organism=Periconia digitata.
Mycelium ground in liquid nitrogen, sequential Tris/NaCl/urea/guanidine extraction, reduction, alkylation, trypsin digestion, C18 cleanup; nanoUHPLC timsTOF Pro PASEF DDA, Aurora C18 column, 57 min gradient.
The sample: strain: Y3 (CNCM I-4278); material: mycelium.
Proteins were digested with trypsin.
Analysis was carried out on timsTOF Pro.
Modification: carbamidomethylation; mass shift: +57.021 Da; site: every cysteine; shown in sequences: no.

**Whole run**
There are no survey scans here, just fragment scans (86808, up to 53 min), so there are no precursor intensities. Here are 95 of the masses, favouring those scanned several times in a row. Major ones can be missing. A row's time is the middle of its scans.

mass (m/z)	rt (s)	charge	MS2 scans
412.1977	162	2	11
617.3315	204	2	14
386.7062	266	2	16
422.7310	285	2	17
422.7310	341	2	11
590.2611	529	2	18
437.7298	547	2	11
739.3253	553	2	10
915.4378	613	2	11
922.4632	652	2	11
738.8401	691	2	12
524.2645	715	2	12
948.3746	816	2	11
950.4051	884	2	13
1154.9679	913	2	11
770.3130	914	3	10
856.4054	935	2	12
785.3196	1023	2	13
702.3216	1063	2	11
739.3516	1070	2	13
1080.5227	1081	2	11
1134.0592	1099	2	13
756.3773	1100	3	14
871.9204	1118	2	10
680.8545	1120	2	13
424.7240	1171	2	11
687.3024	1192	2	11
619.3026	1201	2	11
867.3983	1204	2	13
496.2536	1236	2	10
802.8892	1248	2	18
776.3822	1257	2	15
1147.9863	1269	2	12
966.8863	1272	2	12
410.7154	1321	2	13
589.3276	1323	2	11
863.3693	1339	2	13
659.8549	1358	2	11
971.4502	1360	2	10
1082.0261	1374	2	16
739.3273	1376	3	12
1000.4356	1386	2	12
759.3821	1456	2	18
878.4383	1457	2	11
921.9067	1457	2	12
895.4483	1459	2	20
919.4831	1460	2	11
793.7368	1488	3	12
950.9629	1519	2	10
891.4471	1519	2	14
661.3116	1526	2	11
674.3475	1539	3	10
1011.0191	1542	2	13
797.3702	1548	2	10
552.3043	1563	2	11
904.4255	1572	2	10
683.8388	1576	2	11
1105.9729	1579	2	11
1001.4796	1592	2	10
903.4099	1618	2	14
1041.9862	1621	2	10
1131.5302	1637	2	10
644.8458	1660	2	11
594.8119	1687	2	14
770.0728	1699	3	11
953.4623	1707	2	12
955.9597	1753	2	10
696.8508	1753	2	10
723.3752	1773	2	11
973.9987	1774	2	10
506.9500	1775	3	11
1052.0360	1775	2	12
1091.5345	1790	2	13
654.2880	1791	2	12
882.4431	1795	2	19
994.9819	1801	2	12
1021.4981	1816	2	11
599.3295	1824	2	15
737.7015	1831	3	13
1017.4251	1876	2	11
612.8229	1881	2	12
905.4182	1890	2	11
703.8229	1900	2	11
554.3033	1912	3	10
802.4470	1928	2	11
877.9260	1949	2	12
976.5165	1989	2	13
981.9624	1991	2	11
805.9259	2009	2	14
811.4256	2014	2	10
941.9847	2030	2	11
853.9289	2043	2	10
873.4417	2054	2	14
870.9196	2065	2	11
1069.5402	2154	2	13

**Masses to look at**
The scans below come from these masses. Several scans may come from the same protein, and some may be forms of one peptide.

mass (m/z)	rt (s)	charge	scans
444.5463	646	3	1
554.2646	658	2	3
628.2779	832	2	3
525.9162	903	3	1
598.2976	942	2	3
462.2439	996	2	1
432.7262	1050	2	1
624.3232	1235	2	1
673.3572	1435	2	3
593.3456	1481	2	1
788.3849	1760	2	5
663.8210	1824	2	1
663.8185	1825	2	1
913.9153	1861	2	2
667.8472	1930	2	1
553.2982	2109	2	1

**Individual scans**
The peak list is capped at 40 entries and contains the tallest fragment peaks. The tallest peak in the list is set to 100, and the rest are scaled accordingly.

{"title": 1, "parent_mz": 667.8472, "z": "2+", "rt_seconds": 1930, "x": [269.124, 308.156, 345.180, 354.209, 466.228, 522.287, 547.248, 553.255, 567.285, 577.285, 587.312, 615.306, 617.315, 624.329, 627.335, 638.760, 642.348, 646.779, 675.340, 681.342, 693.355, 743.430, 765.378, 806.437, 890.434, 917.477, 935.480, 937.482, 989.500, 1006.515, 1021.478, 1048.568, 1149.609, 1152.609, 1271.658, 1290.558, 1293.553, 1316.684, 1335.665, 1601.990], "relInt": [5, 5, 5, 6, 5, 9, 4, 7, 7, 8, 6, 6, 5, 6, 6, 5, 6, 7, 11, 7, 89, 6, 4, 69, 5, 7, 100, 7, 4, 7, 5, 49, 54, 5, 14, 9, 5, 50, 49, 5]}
Annotated peaks: 522.287: y4, 693.355: y6 +GN, 806.437: y7 +L, 935.480: y8 +E, 1048.568: y9 +L, 1149.609: y10 +T, 642.348: b6, 675.340: y6-H2O, 917.477: y8-H2O, 269.124: b3-H2O, 624.329: b6-H2O
Possible peptides: {"GQTLELGNFDIK": "99%"}

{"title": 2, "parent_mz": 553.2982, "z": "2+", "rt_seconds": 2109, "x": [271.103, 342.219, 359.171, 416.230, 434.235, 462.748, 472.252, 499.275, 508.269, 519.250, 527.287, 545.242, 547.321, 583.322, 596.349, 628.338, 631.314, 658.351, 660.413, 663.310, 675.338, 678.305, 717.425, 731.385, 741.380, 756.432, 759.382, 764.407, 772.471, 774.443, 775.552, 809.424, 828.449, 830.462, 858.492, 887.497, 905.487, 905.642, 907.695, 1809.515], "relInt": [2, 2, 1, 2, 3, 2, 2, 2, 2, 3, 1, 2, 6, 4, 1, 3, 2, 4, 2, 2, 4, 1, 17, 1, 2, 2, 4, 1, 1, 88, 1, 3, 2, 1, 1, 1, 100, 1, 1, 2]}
Annotated peaks: 434.235: y3 +WTK, 547.321: y4 +L, 660.413: y5 +L, 717.425: y6 +G, 774.443: y7 +G, 905.487: y8 +M, 416.230: y3-H2O, 756.432: y7-H2O, 359.171: LMGG internal
Possible peptides: {"SLMGGLLWTK": "99%"}

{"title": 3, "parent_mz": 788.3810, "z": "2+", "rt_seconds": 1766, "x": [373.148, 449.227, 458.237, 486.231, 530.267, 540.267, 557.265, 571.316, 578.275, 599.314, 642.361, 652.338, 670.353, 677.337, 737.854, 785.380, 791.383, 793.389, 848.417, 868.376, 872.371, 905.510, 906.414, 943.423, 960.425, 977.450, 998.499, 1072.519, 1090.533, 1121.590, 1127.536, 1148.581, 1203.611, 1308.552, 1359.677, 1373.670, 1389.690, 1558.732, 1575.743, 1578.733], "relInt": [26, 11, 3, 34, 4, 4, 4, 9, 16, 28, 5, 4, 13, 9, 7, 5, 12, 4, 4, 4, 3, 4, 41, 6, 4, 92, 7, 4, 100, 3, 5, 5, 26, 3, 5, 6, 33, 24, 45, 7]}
Annotated peaks: 449.227: y4, 578.275: y5 +E, 677.337: y6 +V, 791.383: y7 +N, 906.414: y8 +D, 977.450: y9 +A, 1090.533: y10 +L, 1203.611: y11 +I, 1389.690: y12 +W, 373.148: b3 +GEW, 486.231: b4 +I, 599.314: b5 +L, 670.353: b6 +A, 785.380: b7 +D, 998.499: b9 +NV, 1127.536: b10 +E, 960.425: y9-NH3, 1072.519: y10-H2O, 652.338: b6-H2O, 458.237: a4, 571.316: a5, 642.361: a6
Possible peptides: {"GEWILADNVESQSK": "99%"}

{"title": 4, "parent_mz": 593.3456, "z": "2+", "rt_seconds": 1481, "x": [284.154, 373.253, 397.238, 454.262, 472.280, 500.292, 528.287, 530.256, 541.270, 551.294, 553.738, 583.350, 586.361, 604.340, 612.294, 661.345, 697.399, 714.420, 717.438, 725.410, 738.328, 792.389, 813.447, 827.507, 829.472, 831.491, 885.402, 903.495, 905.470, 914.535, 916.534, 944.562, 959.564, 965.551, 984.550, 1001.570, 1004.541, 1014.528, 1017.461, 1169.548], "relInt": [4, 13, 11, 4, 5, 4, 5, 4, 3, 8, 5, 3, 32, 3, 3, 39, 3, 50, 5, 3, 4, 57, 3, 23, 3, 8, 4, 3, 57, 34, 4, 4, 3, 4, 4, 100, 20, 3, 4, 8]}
Annotated peaks: 373.253: y3 +VVR, 586.361: y5 +NV, 714.420: y6 +Q, 827.507: y7 +L, 914.535: y8 +S, 1001.570: y9 +S, 472.280: b5, 813.447: b8 +QNV, 697.399: y6-NH3, 984.550: y9-NH3, 454.262: b5-H2O
Possible peptides: {"AISSLQNVVVR": "99%"}

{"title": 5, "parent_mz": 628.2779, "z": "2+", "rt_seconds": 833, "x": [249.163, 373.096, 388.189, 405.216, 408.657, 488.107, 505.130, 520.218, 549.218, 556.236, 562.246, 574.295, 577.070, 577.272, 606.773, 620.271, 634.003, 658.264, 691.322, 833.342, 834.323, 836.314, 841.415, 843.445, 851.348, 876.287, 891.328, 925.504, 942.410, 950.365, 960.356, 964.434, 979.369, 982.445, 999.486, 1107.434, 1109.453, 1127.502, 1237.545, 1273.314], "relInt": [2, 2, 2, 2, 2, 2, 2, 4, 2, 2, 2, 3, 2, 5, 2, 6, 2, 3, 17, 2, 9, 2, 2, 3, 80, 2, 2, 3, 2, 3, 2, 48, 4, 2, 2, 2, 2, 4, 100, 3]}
Annotated peaks: 577.272: y5, 691.322: y6 +N, 851.348: y7 +C, 964.434: y8 +I, 1127.502: y9 +Y, 405.216: b3 +QYI, 1109.453: b9, 833.342: y7-H2O, 834.323: y7-NH3, 388.189: b3-NH3, 891.328: b7-H2O, 505.130: CNDD internal
Possible peptides: {"QYICNDDSIK": "99%"}

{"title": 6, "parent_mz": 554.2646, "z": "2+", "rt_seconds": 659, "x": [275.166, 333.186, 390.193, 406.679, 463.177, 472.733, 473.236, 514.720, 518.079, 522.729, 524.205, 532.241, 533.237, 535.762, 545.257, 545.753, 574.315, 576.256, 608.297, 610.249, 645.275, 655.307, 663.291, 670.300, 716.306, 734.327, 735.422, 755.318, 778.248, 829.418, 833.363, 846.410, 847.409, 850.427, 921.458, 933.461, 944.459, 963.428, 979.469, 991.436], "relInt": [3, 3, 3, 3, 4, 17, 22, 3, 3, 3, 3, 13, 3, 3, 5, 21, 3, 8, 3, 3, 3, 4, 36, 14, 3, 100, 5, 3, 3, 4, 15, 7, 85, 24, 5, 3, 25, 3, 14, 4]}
Annotated peaks: 275.166: y2 +QK, 390.193: y3 +D, 576.256: y5 +GE, 663.291: y6 +S, 734.327: y7 +A, 847.409: y8 +I, 944.459: y9 +P, 472.733: y9^2, 833.363: b8, 645.275: y6-H2O, 716.306: y7-H2O, 545.257: precursor-H2O^2, 545.753: precursor-NH3^2
Possible peptides: {"YPIASGEDQK": "99%"}

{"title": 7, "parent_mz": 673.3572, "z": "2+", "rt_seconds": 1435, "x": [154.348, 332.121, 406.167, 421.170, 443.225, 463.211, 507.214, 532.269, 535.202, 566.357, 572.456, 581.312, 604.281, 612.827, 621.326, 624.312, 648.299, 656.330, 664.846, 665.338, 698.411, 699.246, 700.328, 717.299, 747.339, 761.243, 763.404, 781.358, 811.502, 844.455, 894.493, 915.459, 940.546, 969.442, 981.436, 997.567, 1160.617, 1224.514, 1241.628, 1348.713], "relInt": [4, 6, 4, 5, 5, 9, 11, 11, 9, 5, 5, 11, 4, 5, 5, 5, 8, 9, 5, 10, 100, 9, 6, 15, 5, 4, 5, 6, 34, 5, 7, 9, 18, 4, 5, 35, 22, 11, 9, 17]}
Annotated peaks: 698.411: y7, 811.502: y8 +L, 940.546: y9 +E, 997.567: y10 +G, 1160.617: y11 +Y, 406.167: b4, 648.299: b6 +EL, 332.121: b3-NH3, 664.846: precursor-NH3^2, 421.170: AYGE internal
Possible peptides: {"NAYGELPAAQIAK": "90%"}

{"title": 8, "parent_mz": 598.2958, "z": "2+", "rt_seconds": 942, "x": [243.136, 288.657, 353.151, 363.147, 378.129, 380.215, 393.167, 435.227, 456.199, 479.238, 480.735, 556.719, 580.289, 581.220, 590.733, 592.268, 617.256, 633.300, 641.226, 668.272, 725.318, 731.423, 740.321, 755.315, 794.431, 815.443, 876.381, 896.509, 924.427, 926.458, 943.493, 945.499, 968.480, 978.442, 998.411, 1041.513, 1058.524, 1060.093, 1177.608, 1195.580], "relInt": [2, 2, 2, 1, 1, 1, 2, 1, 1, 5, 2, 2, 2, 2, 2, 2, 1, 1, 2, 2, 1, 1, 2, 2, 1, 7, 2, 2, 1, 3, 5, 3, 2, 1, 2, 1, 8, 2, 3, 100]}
Annotated peaks: 815.443: y7, 943.493: y8 +Q, 1058.524: y9 +D, 641.226: b5, 924.427: b8 +LIG, 926.458: y8-NH3, 1041.513: y9-NH3, 363.147: b3-H2O, 353.151: a3, 1195.580: precursor
Possible peptides: {"HDQEMLIGPR": "99%"}

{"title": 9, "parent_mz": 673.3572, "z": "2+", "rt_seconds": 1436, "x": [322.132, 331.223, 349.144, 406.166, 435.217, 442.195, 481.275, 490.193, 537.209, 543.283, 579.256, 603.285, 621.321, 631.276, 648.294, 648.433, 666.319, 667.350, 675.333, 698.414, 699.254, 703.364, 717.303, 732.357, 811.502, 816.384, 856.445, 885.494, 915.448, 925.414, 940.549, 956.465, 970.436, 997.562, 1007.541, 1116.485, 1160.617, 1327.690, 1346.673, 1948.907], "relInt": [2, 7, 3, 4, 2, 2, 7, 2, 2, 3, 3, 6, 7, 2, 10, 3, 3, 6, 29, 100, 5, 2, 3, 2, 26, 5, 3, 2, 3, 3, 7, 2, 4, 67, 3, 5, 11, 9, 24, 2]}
The same precursor as scan 7 and at about the same time. The peaks in common include that scan's b4, b6, y7, y8, y9, y10 and y11.
Annotated peaks: 698.414: y7, 811.502: y8 +L, 940.549: y9 +E, 997.562: y10 +G, 1160.617: y11 +Y, 349.144: b3 +NAY, 406.166: b4 +G, 648.294: b6 +EL, 816.384: b8 +PA, 631.276: b6-NH3, 481.275: PAAQI internal
Possible peptides: {"NAYGELPAAQIAK": "99%"}

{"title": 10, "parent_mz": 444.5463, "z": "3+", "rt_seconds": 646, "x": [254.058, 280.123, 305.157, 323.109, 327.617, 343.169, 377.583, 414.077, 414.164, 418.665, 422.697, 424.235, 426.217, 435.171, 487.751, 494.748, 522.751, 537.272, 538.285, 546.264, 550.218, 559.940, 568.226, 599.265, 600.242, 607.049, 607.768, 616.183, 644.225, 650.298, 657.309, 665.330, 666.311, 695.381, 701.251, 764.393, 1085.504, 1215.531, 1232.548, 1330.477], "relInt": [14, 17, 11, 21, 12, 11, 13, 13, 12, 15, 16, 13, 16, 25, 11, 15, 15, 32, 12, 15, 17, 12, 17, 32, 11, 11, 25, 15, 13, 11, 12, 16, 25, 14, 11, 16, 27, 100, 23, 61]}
Annotated peaks: 537.272: y4, 665.330: y5 +Q, 764.393: y6 +V, 426.217: y7^2 +S, 494.748: y8^2 +H, 1232.548: y10 +ED, 568.226: b5, 305.157: y2-NH3, 1085.504: y9-H2O, 1215.531: y10-NH3, 607.768: y10-H2O^2, 550.218: b5-H2O, 666.311: precursor^2
Possible peptides: {"VEDHSVQNTFR": "99%"}

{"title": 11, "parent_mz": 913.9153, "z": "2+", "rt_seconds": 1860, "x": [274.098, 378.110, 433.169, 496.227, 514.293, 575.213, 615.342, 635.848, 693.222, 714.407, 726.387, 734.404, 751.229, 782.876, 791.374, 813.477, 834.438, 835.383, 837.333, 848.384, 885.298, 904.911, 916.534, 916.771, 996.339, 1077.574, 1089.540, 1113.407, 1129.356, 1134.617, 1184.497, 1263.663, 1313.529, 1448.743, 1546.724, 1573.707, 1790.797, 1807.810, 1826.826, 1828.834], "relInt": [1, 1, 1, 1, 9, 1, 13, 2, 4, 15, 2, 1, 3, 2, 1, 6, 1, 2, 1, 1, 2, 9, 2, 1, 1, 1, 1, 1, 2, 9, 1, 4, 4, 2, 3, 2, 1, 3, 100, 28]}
Annotated peaks: 514.293: y4, 615.342: y5 +T, 714.407: y6 +V, 813.477: y7 +V, 1077.574: y9 +YT, 1134.617: y10 +G, 1263.663: y11 +E, 782.876: y14^2 +DGE, 848.384: y15^2 +M, 378.110: b3 +MMD, 693.222: b6 +GEE, 1113.407: b10, 1313.529: b12 +VT, 1546.724: y14-H2O, 996.339: b9-H2O, 904.911: precursor-H2O^2, 1826.826: precursor
Possible peptides: {"MMDGEEGYTVVTPLER": "99%"}

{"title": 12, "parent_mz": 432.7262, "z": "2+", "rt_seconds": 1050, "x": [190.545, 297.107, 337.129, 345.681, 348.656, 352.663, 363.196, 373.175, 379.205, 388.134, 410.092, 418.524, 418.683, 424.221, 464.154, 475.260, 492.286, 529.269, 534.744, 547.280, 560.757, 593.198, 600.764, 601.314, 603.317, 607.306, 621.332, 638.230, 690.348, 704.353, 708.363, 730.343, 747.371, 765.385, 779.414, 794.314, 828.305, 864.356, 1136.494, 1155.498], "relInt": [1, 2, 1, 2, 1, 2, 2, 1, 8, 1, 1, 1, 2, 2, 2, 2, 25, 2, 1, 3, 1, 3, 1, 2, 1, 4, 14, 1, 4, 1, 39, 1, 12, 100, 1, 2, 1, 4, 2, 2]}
Annotated peaks: 379.205: y3 +GFR, 492.286: y4 +L, 621.332: y5 +E, 708.363: y6 +S, 765.385: y7 +G, 373.175: b4, 690.348: b7 +LGF, 475.260: y4-NH3, 603.317: y5-H2O, 345.681: y6-H2O^2, 747.371: y7-H2O, 424.221: precursor-NH3^2
Possible peptides: {"VGSELGFR": "99%"}

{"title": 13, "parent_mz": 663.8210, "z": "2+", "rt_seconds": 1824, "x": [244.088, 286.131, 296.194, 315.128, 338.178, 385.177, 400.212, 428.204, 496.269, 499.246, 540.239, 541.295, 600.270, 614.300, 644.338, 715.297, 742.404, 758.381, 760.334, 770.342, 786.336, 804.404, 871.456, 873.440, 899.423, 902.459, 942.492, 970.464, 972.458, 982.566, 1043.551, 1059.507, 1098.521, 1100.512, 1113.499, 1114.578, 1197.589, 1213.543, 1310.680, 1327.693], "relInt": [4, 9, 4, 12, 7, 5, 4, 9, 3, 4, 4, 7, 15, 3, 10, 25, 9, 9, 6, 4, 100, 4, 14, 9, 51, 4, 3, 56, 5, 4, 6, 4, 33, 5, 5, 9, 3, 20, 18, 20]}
Annotated peaks: 338.178: y2 +YR, 600.270: y4 +FD, 715.297: y5 +D, 786.336: y6 +A, 899.423: y7 +I, 970.464: y8 +A, 1098.521: y10 +GA, 1213.543: y11 +D, 428.204: b5, 541.295: b6 +I, 315.128: DGAA internal
Possible peptides: {"IDGAAIADFDYR": "99%"}

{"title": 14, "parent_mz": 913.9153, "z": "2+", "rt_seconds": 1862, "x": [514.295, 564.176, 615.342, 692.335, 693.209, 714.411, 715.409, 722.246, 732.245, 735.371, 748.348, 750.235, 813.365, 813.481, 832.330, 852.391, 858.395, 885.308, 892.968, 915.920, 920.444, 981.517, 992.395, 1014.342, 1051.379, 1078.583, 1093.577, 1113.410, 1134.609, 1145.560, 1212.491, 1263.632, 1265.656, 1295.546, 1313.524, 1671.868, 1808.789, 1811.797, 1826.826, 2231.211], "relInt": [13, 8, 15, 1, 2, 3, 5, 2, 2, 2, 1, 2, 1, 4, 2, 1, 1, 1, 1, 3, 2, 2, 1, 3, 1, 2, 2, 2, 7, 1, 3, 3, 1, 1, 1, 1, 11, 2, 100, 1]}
Same precursor as scan 11 and at about the same time. The peaks in common include scan 11's b6, b10, b12, y4, y5, y6, y7 and y10.
Annotated peaks: 514.295: y4, 615.342: y5 +T, 714.411: y6 +V, 813.481: y7 +V, 1134.609: y10 +GYT, 1263.632: y11 +E, 564.176: b5, 693.209: b6 +E, 750.235: b7 +G, 1014.342: b9 +YT, 1113.410: b10 +V, 1212.491: b11 +V, 1313.524: b12 +T, 732.245: b7-H2O, 1295.546: b12-H2O, 722.246: a7, 1826.826: precursor
Possible peptides: {"MMDGEEGYTVVTPLER": "90%"}

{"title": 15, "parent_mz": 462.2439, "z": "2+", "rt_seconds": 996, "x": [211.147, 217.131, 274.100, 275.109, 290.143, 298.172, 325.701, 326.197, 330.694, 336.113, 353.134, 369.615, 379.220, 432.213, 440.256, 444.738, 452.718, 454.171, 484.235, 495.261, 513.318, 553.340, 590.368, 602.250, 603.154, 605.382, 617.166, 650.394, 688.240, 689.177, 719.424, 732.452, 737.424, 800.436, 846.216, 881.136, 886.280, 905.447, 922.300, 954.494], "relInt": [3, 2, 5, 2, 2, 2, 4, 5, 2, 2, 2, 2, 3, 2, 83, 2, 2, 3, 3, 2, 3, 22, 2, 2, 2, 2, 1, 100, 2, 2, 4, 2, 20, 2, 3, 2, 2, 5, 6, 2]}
Annotated peaks: 440.256: y4, 553.340: y5 +L, 650.394: y6 +P, 325.701: y6^2, 737.424: y7 +S, 274.100: b3 +DAS, 484.235: b5 +PL, 298.172: SPL internal
Possible peptides: {"DASPLPAPR": "98%"}

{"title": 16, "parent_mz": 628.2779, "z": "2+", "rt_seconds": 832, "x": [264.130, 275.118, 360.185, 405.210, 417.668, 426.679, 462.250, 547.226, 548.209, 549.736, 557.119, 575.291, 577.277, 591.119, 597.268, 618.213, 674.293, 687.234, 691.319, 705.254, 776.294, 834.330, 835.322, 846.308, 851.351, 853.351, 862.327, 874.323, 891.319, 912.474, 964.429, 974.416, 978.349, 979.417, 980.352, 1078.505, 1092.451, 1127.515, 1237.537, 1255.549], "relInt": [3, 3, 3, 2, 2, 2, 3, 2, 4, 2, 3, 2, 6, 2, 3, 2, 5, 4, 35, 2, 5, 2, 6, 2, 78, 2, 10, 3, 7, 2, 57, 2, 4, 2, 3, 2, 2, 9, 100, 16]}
The same precursor as scan 5 and at about the same time. Recurring here: that scan's b3, y5, y6, y7 and y8.
Annotated peaks: 462.250: y4, 577.277: y5 +D, 691.319: y6 +N, 851.351: y7 +C, 964.429: y8 +I, 405.210: b3 +QYI, 674.293: y6-NH3, 834.330: y7-NH3, 417.668: y7-NH3^2, 547.226: b4-H2O, 548.209: b4-NH3, 776.294: b6-H2O, 891.319: b7-H2O, 978.349: b8-H2O, 264.130: a2, 1255.549: precursor
Possible peptides: {"QYICNDDSIK": "99%"}

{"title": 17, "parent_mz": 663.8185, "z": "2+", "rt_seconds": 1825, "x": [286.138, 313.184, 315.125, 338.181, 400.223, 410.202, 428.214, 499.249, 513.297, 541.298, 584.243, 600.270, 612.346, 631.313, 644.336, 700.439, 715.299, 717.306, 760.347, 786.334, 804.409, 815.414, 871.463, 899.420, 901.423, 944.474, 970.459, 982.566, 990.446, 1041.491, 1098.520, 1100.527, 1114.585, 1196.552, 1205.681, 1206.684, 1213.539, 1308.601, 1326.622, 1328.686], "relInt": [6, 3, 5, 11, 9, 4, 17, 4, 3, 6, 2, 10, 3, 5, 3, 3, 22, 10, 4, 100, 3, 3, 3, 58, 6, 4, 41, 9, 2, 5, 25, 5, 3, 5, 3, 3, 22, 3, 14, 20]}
The same precursor as scan 13 and at about the same time. The peaks in common include that scan's y2, y4, y5, y6, y7, y8, y10 and y11.
Annotated peaks: 338.181: y2 +YR, 600.270: y4 +FD, 715.299: y5 +D, 786.334: y6 +A, 899.420: y7 +I, 970.459: y8 +A, 1041.491: y9 +A, 1098.520: y10 +G, 1213.539: y11 +D, 286.138: b3 +IDG, 428.214: b5 +AA, 541.298: b6 +I, 410.202: b5-H2O, 513.297: a6, 1326.622: precursor, 313.184: GAAI internal
Possible peptides: {"IDGAAIADFDYR": "99%"}

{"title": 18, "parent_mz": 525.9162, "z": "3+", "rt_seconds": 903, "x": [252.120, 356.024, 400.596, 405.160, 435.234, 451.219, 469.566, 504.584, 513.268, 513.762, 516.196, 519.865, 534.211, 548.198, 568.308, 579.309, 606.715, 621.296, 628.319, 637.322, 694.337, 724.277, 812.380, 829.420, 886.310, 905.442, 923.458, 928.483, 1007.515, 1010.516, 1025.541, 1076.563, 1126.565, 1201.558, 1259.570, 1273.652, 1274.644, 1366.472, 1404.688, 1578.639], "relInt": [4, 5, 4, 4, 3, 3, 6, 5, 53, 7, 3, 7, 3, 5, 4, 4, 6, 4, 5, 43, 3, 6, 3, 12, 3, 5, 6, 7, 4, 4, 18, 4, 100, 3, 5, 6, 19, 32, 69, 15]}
Annotated peaks: 829.420: y7, 928.483: y8 +V, 1025.541: y9 +P, 513.268: y9^2, 1126.565: y10 +T, 1273.652: y11 +F, 637.322: y11^2, 1404.688: y12 +M, 812.380: y7-NH3, 1007.515: y9-H2O, 628.319: y11-H2O^2, 694.337: y12-NH3^2, 534.211: b5-NH3
Possible peptides: {"GNMFTPVNRPEEGK": "90%"}

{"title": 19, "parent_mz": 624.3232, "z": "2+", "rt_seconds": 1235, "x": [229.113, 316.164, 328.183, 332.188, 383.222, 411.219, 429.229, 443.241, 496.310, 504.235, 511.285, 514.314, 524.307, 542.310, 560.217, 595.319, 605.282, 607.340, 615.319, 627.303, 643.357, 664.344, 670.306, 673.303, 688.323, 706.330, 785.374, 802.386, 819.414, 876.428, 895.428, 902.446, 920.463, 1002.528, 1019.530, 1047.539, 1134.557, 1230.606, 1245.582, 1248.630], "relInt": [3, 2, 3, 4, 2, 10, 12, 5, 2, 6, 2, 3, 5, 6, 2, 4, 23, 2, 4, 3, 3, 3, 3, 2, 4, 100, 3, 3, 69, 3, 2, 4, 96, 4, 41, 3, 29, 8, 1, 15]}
Annotated peaks: 332.188: y3 +GQK, 504.235: y5 +GD, 605.282: y6 +T, 706.330: y7 +T, 819.414: y8 +L, 920.463: y9 +T, 1019.530: y10 +V, 1134.557: y11 +D, 229.113: b2 +ID, 328.183: b3 +V, 429.229: b4 +T, 542.310: b5 +L, 643.357: b6 +T, 688.323: y7-H2O, 802.386: y8-NH3, 902.446: y9-H2O, 411.219: b4-H2O, 524.307: b5-H2O, 514.314: a5, 615.319: precursor-H2O^2
Possible peptides: {"IDVTLTTGDGQK": "99%"}

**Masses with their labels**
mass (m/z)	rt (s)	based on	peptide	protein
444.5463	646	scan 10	VEDHSVQNTFR	Mannosyl-oligosaccharide glucosidase (A0A9W4UEA1)
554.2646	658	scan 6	YPIASGEDQK	Uncharacterized protein (A0A9W4U693)
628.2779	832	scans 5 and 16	QYICNDDSIK	Uncharacterized protein (A0A9W4U693)
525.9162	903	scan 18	GNMFTPVNRPEEGK	SURF1-like protein (A0A9W4UHY0)
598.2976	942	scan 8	HDQEMLIGPR	SURF1-like protein (A0A9W4UHY0)
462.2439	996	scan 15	DASPLPAPR	Uncharacterized protein (A0A9W4U693)
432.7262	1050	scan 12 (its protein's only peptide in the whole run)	VGSELGFR	Glucosamine-6-phosphate isomerase (A0A9W4UR30) (rests on one peptide)
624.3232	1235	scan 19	IDVTLTTGDGQK	Uncharacterized protein (A0A9W4U693)
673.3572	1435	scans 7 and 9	NAYGELPAAQIAK	Uncharacterized protein (A0A9W4U693)
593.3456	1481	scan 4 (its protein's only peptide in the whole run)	AISSLQNVVVR	Uncharacterized protein (A0A9W4ULT1) (rests on one peptide)
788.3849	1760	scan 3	GEWILADNVESQSK	Uncharacterized protein (A0A9W4U693)
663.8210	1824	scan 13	IDGAAIADFDYR	SURF1-like protein (A0A9W4UHY0)
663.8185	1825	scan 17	IDGAAIADFDYR	SURF1-like protein (A0A9W4UHY0)
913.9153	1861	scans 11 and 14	MMDGEEGYTVVTPLER	SURF1-like protein (A0A9W4UHY0)
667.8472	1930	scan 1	GQTLELGNFDIK	Mannosyl-oligosaccharide glucosidase (A0A9W4UEA1)
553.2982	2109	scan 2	SLMGGLLWTK	Mannosyl-oligosaccharide glucosidase (A0A9W4UEA1)

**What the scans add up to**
- Scans 1, 2 and 10: 3 peptides of Mannosyl-oligosaccharide glucosidase (PDIGIT_LOCUS6813, A0A9W4UEA1). These scans cover residues 79-99 and 201-212 of its 827 residues.
- Scans 3, 5, 6, 7, 9, 15, 16 and 19: 6 peptides of Uncharacterized protein (PDIGIT_LOCUS2827, A0A9W4U693). These scans cover residues 22-33, 94-103, 113-126, 144-153, 182-194 and 494-502 of its 548 residues.
- Scans 8, 11, 13, 14, 17 and 18: 4 peptides of SURF1-like protein (PDIGIT_LOCUS9984, A0A9W4UHY0). These scans cover residues 137-148, 158-183 and 233-246 of its 338 residues.